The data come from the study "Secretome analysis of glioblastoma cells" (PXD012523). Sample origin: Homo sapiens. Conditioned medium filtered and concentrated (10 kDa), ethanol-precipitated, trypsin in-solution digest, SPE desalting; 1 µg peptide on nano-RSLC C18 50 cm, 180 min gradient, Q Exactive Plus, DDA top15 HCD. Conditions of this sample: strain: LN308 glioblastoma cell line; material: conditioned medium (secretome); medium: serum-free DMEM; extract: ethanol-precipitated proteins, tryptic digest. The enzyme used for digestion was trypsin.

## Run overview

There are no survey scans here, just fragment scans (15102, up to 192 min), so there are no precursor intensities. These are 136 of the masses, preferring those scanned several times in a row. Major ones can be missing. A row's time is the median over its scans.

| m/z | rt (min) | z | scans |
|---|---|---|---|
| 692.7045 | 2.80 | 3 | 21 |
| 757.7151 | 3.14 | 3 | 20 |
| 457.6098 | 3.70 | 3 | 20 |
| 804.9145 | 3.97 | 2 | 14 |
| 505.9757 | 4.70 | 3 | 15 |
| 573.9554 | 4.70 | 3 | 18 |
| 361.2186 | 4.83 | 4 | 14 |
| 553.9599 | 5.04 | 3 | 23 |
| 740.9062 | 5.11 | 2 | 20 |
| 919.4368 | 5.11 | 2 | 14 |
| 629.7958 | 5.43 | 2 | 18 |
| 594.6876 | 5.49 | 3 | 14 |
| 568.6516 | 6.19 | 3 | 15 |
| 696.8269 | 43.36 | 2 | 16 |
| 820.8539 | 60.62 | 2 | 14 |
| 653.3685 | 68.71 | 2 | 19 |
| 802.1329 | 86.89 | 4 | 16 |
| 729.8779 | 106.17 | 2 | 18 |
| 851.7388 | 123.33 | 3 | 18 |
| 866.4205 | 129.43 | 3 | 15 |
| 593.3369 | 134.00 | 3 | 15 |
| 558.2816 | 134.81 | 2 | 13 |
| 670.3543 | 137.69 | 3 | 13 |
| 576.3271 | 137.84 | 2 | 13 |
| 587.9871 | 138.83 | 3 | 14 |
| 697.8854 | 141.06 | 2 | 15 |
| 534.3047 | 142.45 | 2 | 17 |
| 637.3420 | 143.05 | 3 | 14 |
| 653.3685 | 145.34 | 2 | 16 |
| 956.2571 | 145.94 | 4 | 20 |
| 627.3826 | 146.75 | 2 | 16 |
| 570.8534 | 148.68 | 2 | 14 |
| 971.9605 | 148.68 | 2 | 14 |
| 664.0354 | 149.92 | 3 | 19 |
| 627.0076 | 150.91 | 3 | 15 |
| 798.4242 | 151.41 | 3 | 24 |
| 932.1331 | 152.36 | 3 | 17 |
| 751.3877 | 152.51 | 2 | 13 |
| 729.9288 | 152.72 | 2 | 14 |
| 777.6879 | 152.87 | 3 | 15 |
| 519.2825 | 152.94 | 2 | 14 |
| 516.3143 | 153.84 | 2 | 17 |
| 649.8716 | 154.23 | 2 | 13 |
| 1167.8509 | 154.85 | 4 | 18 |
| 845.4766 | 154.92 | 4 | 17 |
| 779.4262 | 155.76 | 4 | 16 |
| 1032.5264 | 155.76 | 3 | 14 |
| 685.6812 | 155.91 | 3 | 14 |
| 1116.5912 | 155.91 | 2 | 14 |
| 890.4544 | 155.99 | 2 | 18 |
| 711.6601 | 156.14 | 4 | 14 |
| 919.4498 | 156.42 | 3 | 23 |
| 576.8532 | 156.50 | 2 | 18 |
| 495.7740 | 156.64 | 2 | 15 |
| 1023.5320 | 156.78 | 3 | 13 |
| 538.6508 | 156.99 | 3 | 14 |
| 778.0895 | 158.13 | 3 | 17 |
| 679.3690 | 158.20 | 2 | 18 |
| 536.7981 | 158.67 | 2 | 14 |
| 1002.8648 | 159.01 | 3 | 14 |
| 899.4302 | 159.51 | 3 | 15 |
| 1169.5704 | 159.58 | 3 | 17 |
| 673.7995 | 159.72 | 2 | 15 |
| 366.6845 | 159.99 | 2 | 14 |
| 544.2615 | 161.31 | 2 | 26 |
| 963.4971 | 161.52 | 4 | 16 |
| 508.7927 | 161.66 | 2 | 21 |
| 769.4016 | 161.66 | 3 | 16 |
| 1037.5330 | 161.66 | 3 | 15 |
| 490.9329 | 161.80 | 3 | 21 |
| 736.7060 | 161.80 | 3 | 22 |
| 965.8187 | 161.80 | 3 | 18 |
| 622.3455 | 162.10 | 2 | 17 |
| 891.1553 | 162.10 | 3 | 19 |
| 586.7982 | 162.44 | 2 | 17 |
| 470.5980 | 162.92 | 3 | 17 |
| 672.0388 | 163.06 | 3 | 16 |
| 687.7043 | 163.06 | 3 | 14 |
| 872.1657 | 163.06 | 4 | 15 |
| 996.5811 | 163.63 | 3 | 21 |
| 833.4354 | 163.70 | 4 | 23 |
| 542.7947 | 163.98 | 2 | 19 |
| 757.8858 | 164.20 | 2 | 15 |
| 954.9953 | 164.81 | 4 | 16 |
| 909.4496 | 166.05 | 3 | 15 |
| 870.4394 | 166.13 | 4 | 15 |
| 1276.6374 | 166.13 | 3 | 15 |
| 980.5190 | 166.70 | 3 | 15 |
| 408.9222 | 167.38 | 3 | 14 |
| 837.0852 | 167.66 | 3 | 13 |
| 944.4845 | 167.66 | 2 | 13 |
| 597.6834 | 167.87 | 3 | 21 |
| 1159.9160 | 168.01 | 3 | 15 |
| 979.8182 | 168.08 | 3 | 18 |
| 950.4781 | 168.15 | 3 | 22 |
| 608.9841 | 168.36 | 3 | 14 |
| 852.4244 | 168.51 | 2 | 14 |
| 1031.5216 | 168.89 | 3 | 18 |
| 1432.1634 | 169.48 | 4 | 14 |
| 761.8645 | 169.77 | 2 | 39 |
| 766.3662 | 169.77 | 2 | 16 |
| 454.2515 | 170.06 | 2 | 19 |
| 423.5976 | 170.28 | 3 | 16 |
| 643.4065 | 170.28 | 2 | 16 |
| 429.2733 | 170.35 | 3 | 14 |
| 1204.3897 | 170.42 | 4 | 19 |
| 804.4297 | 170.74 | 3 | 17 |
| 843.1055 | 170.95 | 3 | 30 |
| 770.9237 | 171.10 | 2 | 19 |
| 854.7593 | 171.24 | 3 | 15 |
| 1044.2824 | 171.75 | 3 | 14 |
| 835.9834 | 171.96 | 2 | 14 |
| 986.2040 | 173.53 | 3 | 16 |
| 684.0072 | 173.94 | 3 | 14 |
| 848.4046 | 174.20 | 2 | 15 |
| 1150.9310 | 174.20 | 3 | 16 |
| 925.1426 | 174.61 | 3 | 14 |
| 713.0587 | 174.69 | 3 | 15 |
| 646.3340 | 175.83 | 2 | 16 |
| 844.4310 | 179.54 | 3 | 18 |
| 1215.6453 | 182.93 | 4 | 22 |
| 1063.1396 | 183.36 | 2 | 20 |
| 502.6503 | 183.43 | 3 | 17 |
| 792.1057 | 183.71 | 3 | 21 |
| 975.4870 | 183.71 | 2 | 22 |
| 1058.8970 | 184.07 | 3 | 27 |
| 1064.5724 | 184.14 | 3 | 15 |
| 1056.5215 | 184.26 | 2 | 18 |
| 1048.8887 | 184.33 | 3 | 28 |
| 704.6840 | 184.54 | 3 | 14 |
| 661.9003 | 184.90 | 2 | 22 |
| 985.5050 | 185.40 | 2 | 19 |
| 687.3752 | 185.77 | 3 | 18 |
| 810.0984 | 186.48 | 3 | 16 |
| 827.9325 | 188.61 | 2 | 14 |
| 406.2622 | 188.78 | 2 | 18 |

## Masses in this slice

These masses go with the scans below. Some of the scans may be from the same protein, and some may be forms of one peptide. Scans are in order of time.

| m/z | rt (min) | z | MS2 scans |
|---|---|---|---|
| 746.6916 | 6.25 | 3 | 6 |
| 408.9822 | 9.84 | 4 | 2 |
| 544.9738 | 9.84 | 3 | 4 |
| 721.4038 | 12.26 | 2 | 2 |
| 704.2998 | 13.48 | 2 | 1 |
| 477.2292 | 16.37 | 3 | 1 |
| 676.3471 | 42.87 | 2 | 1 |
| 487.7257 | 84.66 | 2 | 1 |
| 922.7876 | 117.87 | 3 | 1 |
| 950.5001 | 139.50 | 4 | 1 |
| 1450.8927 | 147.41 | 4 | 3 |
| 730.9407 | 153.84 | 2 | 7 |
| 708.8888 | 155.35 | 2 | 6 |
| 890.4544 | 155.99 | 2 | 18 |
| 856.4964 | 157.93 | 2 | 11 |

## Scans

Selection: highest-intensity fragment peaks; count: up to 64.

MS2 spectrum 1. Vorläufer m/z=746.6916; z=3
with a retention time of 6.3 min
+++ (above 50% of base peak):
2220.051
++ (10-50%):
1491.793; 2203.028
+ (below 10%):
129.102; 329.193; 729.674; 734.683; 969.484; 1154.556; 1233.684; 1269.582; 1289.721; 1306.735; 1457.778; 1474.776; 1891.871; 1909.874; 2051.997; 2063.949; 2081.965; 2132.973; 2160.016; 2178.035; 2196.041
Matched peaks: y_3 = 329.193, y_9 = 969.484, y_19 = 2051.997, b_11 = 1154.556, b_12 = 1269.582, b_18 = 1909.874, b_20 = 2063.949, b_18-18 = 1891.871
Call: GERGEP[+15.9949]GIRGEDGRP[+15.9949]GQEGPR
Certainty: 35%
Next best: other (prob. 65%)
Protein: Collagen alpha-1(VII) chain (COL7A1, Q02388), if the peptide is right

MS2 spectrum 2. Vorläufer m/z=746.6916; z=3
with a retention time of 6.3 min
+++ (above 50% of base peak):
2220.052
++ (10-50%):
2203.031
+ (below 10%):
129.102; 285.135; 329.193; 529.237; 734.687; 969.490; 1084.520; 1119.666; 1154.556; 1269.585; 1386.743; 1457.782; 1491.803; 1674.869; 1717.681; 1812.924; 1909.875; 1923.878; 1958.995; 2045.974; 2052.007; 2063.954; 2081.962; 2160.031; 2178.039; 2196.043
Matched peaks: y_3 = 329.193, y_9 = 969.490, y_10 = 1084.520, y_19 = 2052.007, b_5 = 529.237, b_11 = 1154.556, b_12 = 1269.585, b_18 = 1909.875, b_20 = 2063.954, y_5-17(2+) = 285.135
Call: GERGEP[+15.9949]GIRGEDGRP[+15.9949]GQEGPR
Certainty: 35%
Next best: other (prob. 65%)
Protein: Collagen alpha-1(VII) chain (COL7A1, Q02388), if the peptide is right

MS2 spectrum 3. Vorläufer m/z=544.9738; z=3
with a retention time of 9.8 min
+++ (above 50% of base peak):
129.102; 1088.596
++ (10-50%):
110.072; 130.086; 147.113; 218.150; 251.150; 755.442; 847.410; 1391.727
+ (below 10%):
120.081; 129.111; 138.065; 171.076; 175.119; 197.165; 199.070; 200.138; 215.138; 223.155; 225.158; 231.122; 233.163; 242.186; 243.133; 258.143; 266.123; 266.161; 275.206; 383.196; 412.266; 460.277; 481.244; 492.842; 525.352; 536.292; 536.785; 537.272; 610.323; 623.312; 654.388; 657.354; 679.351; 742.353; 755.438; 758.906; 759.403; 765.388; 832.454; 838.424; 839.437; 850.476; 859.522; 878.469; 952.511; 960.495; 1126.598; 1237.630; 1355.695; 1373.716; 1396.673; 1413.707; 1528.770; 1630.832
Matched peaks: y_1 = 147.113, y_2 = 275.206, y_3 = 412.266, y_4 = 525.352, y_5 = 654.388, y_6 = 755.442, y_9 = 1126.598, y_11 = 1391.727, b_2 = 242.186, b_6 = 765.388, b_6(2+) = 383.196, b_7 = 878.469, y_1-18 = 129.102, y_1-17 = 130.086, y_10-17 = 1237.630, y_11-18 = 1373.716, b_2-17 = 225.158, a_7 = 850.476, imm H = 110.072
Call: IKHQEELTELHKK
Certainty: 99%
Protein: Autophagy-related protein 16-1 (ATG16L1, Q676U5)

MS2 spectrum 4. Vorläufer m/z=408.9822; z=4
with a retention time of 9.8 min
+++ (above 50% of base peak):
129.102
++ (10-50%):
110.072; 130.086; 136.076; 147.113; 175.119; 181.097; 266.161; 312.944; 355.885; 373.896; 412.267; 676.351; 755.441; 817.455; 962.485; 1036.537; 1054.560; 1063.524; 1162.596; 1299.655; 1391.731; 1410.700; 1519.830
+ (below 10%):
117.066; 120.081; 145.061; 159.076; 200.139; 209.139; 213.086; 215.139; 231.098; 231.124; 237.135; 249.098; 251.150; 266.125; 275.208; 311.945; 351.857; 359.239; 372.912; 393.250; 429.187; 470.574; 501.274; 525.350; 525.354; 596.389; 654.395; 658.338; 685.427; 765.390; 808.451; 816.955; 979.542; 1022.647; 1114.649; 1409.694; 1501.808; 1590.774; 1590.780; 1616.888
Same neutral mass as scan 3, in a different charge state and at about the same time. Recurring here: scan 3's b_6, y_1, y_2, y_3, y_4, y_5, y_6 and y_11.
Matched peaks: y_1 = 147.113, y_2 = 275.208, y_3 = 412.267, y_4 = 525.350, y_5 = 654.395, y_6 = 755.441, y_11 = 1391.731, y_12 = 1519.830, b_6 = 765.390, y_1-18 = 129.102, y_1-17 = 130.086, y_12-18 = 1501.808, b_8-17 = 962.485, prec(2+) = 816.955, imm H = 110.072, prec(2+) M+1 = 817.455
Call: IKHQEELTELHKK
Certainty: 99%
Protein: Autophagy-related protein 16-1 (ATG16L1, Q676U5)

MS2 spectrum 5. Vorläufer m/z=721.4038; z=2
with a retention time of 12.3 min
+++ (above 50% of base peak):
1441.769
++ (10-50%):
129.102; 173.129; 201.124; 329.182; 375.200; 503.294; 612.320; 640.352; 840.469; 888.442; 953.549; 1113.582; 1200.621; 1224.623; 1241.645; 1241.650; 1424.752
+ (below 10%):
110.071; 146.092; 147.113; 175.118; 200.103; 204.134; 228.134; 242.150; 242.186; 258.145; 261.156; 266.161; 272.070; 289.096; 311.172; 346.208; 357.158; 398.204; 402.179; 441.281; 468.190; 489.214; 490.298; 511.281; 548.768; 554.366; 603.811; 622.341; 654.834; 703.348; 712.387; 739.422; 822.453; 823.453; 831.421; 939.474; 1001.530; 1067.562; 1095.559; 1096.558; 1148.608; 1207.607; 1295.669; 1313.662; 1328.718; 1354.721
Matched peaks: y_1 = 147.113, y_4 = 490.298, y_7 = 831.421, y_8 = 888.442, y_9 = 1001.530, y_11 = 1200.621, y_12 = 1328.718, b_2 = 242.186, b_4 = 441.281, b_5 = 554.366, y_1-18 = 129.102, y_2-17 = 258.145, b_7-17(2+) = 346.208
Call: LKAQLGPDESKQK
Certainty: 90%
Protein: Histidine--tRNA ligase, cytoplasmic (HARS1, P12081)

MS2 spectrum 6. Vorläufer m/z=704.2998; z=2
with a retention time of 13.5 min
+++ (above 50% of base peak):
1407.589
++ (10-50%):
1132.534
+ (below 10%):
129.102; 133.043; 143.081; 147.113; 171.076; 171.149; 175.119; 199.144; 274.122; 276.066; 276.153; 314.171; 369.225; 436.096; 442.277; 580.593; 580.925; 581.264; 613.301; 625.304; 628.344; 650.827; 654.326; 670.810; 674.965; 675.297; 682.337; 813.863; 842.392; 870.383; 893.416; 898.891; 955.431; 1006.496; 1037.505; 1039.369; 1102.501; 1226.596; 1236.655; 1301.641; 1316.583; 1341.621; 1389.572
Matched peaks: y_1 = 175.119, y_3 = 369.225, y_9 = 1132.534, b_2 = 276.066, b_3 = 436.096, b_8 = 1039.369, y_7-17 = 842.392, a_1 = 133.043, prec = 1407.589
Call: C[+57.0215]DC[+57.0215]IC[+57.0215]SSRPPR
Certainty: 90%
Protein: Platelet-derived growth factor D (PDGFD, Q9GZP0)

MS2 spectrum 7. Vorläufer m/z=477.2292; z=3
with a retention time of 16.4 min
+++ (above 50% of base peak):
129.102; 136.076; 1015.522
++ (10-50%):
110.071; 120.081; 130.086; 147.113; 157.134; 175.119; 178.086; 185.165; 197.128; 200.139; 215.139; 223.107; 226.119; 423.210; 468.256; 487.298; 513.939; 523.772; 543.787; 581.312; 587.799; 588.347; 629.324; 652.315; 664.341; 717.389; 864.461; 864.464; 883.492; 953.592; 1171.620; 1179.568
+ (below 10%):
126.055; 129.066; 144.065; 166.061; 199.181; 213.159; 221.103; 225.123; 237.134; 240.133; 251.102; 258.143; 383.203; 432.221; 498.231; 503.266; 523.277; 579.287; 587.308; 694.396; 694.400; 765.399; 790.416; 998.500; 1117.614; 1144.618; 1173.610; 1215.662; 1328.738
Matched peaks: y_1 = 175.119, y_4 = 487.298, y_5 = 588.347, y_6 = 717.389, y_7 = 864.461, y_11 = 1179.568, b_2 = 251.102, a_2 = 223.107, imm F = 120.081, imm Y = 136.076
Call: YSSGGNFETPSKR
Certainty: 99%
Protein: Occludin (OCLN, Q16625)

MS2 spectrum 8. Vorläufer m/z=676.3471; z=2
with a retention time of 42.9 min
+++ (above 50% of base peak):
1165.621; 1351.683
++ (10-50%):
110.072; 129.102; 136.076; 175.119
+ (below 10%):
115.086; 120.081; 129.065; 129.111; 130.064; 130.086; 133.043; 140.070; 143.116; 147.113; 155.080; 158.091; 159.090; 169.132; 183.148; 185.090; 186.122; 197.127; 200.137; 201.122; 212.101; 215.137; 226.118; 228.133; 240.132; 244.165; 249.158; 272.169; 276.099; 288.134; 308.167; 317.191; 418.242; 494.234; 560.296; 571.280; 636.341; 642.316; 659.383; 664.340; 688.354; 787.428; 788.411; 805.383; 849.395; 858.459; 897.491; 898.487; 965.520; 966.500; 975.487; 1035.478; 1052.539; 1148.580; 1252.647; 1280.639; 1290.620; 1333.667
Matched peaks: y_1 = 175.119, y_3 = 317.191, y_5 = 560.296, y_6 = 688.354, y_7 = 787.428, y_8 = 858.459, y_9 = 1052.539, y_10 = 1165.621, y_11 = 1280.639, b_4 = 494.234, b_6 = 664.340, y_1-17 = 158.091, y_10-17 = 1148.580, prec = 1351.683, imm H = 110.072, imm W = 159.090
Call: ADLH[+57.0215]AVQGWAAR
Certainty: 90%
Protein: Pentraxin-related protein PTX3 (PTX3, P26022)

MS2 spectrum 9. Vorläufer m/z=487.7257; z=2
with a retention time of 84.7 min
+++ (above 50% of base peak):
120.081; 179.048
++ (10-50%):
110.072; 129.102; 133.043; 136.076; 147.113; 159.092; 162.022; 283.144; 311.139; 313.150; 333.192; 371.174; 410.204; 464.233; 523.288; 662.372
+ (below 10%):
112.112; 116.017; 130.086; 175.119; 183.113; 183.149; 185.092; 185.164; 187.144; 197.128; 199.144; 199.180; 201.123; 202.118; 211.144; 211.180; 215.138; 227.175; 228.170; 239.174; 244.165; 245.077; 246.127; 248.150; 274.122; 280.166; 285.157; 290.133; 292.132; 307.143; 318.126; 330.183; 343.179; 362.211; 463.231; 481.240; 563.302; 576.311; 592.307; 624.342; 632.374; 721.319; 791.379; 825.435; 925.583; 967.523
Matched peaks: y_1 = 179.048, y_2 = 292.132, b_2 = 185.092, b_3 = 313.150, b_4 = 410.204, b_5 = 523.288, y_2-18 = 274.122, a_3 = 285.157, imm C(cam) = 133.043
Call: [+26.0157]-TGQPLC[+57.0215]IC[+57.0215]
Certainty: 90%
Protein: Histidine--tRNA ligase, cytoplasmic (HARS1, P12081)

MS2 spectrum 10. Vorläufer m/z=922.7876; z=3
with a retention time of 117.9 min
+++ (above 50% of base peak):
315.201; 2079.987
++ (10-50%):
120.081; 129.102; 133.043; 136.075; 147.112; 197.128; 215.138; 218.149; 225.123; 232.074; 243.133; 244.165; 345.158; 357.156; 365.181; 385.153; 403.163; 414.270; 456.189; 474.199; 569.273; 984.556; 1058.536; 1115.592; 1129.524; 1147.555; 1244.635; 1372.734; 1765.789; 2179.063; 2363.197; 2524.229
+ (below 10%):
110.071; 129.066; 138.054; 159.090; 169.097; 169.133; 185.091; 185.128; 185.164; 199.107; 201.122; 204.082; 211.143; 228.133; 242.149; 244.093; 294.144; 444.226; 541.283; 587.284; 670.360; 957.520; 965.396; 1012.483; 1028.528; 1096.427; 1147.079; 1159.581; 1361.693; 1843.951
Matched peaks: y_1 = 147.112, y_2 = 218.149, y_3 = 315.201, y_4 = 414.270, y_9 = 984.556, y_10 = 1115.592, y_11 = 1244.635, y_12 = 1372.734, y_18 = 2079.987, y_19 = 2179.063, b_2 = 243.133, b_3 = 403.163, b_4 = 474.199, b_5 = 587.284, y_1-18 = 129.102, y_2-17 = 201.122, b_2-18 = 225.123, b_3-18 = 385.153, b_4-18 = 456.189, b_5-18 = 569.273, a_2 = 215.138, internal PA = 169.097, internal VP-28 = 169.133, internal AL = 185.128, internal VP = 197.128, internal C[+57.0215]A-28 = 204.082, internal C[+57.0215]A = 232.074, internal IC[+57.0215]A = 345.158, internal PMQ = 357.156, internal C[+57.0215]ALV = 444.226, internal PMQTLV = 670.360, imm F = 120.081, imm C(cam) = 133.043
Call: EIC[+57.0215]ALVGFC[+57.0215]DEVKEMPMQTLVPAK at M+1
Certainty: 99%
Protein: Prosaposin (PSAP, P07602)

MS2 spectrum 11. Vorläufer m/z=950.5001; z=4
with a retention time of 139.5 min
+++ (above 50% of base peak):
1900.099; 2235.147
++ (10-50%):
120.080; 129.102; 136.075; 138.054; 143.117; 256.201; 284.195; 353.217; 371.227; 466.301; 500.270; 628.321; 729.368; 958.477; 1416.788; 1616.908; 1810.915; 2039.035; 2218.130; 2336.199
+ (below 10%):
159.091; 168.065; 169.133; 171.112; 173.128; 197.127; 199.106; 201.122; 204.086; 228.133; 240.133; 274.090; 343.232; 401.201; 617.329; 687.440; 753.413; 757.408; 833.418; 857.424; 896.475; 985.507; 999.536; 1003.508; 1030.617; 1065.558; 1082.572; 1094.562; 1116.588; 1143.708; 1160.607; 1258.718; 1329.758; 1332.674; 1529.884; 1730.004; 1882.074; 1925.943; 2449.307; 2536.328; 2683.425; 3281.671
Matched peaks: y_5 = 628.321, y_6 = 729.368, y_7 = 857.424, y_8 = 958.477, y_17 = 1810.915, y_18 = 1925.943, y_19 = 2039.035, y_21 = 2235.147, y_22 = 2336.199, y_24 = 2536.328, b_2 = 201.122, b_4 = 371.227, b_5 = 500.270, b_8 = 753.413, b_10 = 1003.508, b_11 = 1116.588, y_21-17 = 2218.130, y_31-18 = 3281.671, b_3-18 = 240.133, b_4-18 = 353.217, b_13-18 = 1332.674, a_2 = 173.128, a_4 = 343.232, internal GL-28 = 143.117, internal PV-28 = 169.133, internal GL = 171.112, internal PV = 197.127, internal TP = 199.106, internal TGLE = 401.201, internal PGVSYI = 617.329, imm F = 120.080, imm Y = 136.075
Call: VTGLEPGVSYIFSLTPVLDGVRGPEASVTQTPVC[+57.0215]PR
Certainty: 90%
Protein: Collagen alpha-1(VII) chain (COL7A1, Q02388)

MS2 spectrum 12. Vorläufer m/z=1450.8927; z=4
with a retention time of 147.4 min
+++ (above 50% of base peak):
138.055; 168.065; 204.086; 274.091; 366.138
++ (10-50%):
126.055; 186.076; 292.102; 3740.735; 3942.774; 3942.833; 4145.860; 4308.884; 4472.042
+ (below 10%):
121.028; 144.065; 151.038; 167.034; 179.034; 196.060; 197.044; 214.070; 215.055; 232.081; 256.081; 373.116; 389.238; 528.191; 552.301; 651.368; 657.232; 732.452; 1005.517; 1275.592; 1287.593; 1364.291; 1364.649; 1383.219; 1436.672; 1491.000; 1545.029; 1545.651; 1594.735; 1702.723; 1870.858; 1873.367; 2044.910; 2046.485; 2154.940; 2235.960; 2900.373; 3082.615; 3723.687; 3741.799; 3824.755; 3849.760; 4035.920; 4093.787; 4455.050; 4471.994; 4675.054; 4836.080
Matched peaks: nothing assigned
Call: unknown

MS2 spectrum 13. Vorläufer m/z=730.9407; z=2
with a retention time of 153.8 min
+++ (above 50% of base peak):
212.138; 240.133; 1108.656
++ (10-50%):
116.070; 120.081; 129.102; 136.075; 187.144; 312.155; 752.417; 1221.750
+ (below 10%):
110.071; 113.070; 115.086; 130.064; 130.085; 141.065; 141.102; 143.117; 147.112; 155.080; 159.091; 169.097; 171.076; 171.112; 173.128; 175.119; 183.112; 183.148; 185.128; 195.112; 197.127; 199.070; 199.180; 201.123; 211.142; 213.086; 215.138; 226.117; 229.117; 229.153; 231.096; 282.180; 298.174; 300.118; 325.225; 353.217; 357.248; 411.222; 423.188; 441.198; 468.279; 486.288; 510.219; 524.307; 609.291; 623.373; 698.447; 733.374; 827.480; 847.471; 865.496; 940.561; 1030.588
Matched peaks: y_1 = 147.112, y_3 = 357.248, y_4 = 486.288, y_6 = 698.447, y_7 = 827.480, y_8 = 940.561, y_10 = 1108.656, y_11 = 1221.750, b_1 = 141.065, b_2 = 240.133, b_3 = 353.217, y_1-18 = 129.102, y_1-17 = 130.085, y_4-18 = 468.279, a_1 = 113.070, a_2 = 212.138, a_3 = 325.225, internal PA-28 = 141.102, internal PA = 169.097, internal IP-28 = 183.148, internal AL = 185.128, internal VE-28 = 201.123, internal IP = 211.142, internal VE = 229.117, internal IPA = 282.180, internal PALE = 411.222, internal PALEL = 524.307, internal PALELV = 623.373
Call: [+26.0157]-NVIPALELVEPIK
Certainty: 85%
Next best: other (prob. 15%)
Protein: Prosaposin (PSAP, P07602)

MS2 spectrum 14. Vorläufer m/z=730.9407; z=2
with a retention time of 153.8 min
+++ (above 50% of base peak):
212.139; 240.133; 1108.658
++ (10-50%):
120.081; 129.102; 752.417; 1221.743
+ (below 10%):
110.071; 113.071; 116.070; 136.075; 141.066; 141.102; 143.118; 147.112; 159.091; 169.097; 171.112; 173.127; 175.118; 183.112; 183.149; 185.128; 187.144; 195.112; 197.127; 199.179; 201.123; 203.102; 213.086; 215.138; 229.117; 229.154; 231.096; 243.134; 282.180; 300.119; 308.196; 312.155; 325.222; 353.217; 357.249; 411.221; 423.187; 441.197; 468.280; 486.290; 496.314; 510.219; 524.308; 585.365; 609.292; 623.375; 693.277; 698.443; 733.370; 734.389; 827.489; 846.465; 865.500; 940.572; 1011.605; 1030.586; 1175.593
The same precursor as scan 13 and at about the same time. Recurring here: scan 13's y_1, y_3, y_4, y_6, y_7, y_8, y_10 and y_11.
Matched peaks: y_1 = 147.112, y_3 = 357.249, y_4 = 486.290, y_5 = 585.365, y_6 = 698.443, y_7 = 827.489, y_8 = 940.572, y_9 = 1011.605, y_10 = 1108.658, y_11 = 1221.743, b_1 = 141.066, b_2 = 240.133, b_3 = 353.217, y_1-18 = 129.102, y_4-18 = 468.280, a_1 = 113.071, a_2 = 212.139, a_3 = 325.222, internal PA-28 = 141.102, internal PA = 169.097, internal AL = 185.128, internal VE-28 = 201.123, internal LE-28 = 215.138, internal VE = 229.117, internal LE = 243.134, internal IPA = 282.180, internal PALE = 411.221, internal PALEL = 524.308, internal PALELV = 623.375
Call: [+26.0157]-NVIPALELVEPIK
Certainty: 85%
Next best: other (prob. 15%)
Protein: Prosaposin (PSAP, P07602)

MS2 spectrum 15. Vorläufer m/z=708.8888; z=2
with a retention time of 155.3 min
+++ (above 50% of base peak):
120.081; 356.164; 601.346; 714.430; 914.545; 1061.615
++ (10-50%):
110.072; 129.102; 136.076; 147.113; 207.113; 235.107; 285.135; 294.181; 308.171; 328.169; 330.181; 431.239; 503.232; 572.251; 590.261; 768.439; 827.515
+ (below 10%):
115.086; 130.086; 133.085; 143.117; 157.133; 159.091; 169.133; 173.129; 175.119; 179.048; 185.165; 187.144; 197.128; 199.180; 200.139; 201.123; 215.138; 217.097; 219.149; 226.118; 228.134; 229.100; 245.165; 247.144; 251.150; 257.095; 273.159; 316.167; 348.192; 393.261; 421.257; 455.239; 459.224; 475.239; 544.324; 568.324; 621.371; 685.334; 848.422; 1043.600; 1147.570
Matched peaks: y_1 = 147.113, y_2 = 294.181, y_3 = 431.239, y_4 = 544.324, y_5 = 601.346, y_6 = 714.430, y_7 = 827.515, y_8 = 914.545, y_9 = 1061.615, b_2 = 257.095, b_3 = 356.164, b_4 = 503.232, b_5 = 590.261, y_1-18 = 129.102, y_1-17 = 130.086, y_9-18 = 1043.600, b_5-18 = 572.251, b_6-18 = 685.334, a_2 = 229.100, a_3 = 328.169, a_4 = 475.239, internal SL-28 = 173.129, internal SL = 201.123, internal FS-28 = 207.113, internal FS-18 = 217.097, internal VF-28 = 219.149, internal FS = 235.107, internal VF = 247.144, internal LH = 251.150, internal HF = 285.135, internal GLH = 308.171, internal FSL-18 = 330.181, internal FSL = 348.192, internal IGLH = 421.257, internal GLHF = 455.239, imm H = 110.072, imm F = 120.081
Call: C[+39.9949]LVFSLIGLHFK
Certainty: 70%
Next best: other (prob. 30%)
Protein: Protein mago nashi homolog 2 (MAGOHB, Q96A72) (or a close relative), if the peptide is right

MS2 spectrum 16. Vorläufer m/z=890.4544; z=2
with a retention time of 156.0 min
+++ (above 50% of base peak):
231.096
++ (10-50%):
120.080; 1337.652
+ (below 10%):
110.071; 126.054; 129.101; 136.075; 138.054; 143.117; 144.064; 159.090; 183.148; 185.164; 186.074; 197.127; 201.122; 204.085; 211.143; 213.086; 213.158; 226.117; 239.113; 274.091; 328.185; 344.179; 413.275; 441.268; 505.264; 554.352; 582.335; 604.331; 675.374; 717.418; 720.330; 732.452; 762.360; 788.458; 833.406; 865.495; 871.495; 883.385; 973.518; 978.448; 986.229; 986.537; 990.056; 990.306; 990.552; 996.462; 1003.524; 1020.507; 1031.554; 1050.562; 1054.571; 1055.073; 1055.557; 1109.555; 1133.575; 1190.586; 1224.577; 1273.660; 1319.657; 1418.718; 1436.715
Matched peaks: y_2 = 231.096, y_3 = 344.179, b_2 = 213.158, b_3 = 328.185, b_4 = 441.268, b_5 = 554.352, b_6 = 717.418, b_7 = 788.458, b_10 = 1133.575, b_11 = 1190.586, b_12 = 1337.652, b_13 = 1436.715, y_2-18 = 213.086, b_8-18 = 871.495, b_13-18 = 1418.718, a_2 = 185.164, a_4 = 413.275, internal IP-28 = 183.148, internal IP = 211.143, internal DILY = 505.264, imm F = 120.080, imm Y = 136.075
Call: IVDILYATDEGFVIPD
Certainty: 99%
Protein: Microtubule-associated protein RP/EB family member 1 (MAPRE1, Q15691)

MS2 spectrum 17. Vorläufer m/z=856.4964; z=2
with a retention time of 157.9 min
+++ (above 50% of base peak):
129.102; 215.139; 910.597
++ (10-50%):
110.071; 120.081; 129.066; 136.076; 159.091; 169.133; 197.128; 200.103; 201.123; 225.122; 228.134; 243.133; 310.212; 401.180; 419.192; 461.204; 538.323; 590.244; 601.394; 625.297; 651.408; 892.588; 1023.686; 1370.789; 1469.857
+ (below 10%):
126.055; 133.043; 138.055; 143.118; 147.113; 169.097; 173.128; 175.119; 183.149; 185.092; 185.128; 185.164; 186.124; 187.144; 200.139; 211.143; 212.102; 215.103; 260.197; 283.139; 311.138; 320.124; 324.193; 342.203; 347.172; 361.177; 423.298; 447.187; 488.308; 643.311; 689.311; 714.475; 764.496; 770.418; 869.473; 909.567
Matched peaks: y_1 = 147.113, y_2 = 260.197, y_4 = 488.308, y_5 = 601.394, y_6 = 714.475, y_8 = 910.597, y_9 = 1023.686, y_12 = 1370.789, y_13 = 1469.857, b_2 = 243.133, b_3 = 342.203, b_6 = 689.311, y_1-18 = 129.102, y_8-18 = 892.588, b_2-18 = 225.122, b_3-18 = 324.193, a_2 = 215.139, internal PV-28 = 169.133, internal LP-28 = 183.149, internal PV = 197.128, internal LP = 211.143, internal LPV = 310.212, internal LPVI = 423.298, internal VD[-18.0106]SY = 447.187, internal D[-18.0106]SYL = 461.204, internal PVILD = 538.323, internal PVILDI = 651.408, imm Y = 136.076
Call: EIVD[-18.0106]SYLPVILDIIK
Certainty: 80%
Next best: EIVDS[-18.0106]YLPVILDIIK (prob. 5%); other (prob. 15%)
The fragments leave the site open.
Protein: Prosaposin (PSAP, P07602)

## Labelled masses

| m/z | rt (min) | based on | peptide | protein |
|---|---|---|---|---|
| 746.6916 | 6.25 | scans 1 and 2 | GERGEP[+15.9949]GIRGEDGRP[+15.9949]GQEGPR (only a guess) | COL7A1, if the peptide is right |
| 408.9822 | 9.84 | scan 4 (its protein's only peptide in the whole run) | IKHQEELTELHKK | ATG16L1 (rests on one peptide) |
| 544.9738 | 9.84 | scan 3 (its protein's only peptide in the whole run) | IKHQEELTELHKK | ATG16L1 (rests on one peptide) |
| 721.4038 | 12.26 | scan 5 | LKAQLGPDESKQK | HARS1 |
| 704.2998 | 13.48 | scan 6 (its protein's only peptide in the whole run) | C[+57.0215]DC[+57.0215]IC[+57.0215]SSRPPR | PDGFD (rests on one peptide) |
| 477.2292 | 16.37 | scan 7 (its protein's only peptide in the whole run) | YSSGGNFETPSKR | OCLN (rests on one peptide) |
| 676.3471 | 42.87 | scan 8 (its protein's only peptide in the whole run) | ADLH[+57.0215]AVQGWAAR | PTX3 (rests on one peptide) |
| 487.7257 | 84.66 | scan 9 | [+26.0157]-TGQPLC[+57.0215]IC[+57.0215] | HARS1 |
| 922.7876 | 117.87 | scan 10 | EIC[+57.0215]ALVGFC[+57.0215]DEVKEMPMQTLVPAK at M+1 | PSAP |
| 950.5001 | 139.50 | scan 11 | VTGLEPGVSYIFSLTPVLDGVRGPEASVTQTPVC[+57.0215]PR | COL7A1 |
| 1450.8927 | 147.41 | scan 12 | unassigned | - |
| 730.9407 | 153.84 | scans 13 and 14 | [+26.0157]-NVIPALELVEPIK | PSAP |
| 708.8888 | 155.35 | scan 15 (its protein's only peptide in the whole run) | C[+39.9949]LVFSLIGLHFK (uncertain) | MAGOHB (or a close relative), if the peptide is right (rests on one peptide) |
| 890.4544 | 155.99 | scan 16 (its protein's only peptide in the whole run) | IVDILYATDEGFVIPD | MAPRE1 (rests on one peptide) |
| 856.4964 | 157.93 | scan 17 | EIVD[-18.0106]SYLPVILDIIK (site uncertain) | PSAP |

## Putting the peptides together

- Scans 5 and 9: 2 peptides of Histidine--tRNA ligase, cytoplasmic (HARS1, P12081). These scans cover residues 41-53 and 502-509 of its 509 residues.
- Scans 10, 13, 14 and 17: 3 peptides of Prosaposin (PSAP, P07602). These scans cover residues 108-122, 263-286 and 291-303 of its 524 residues.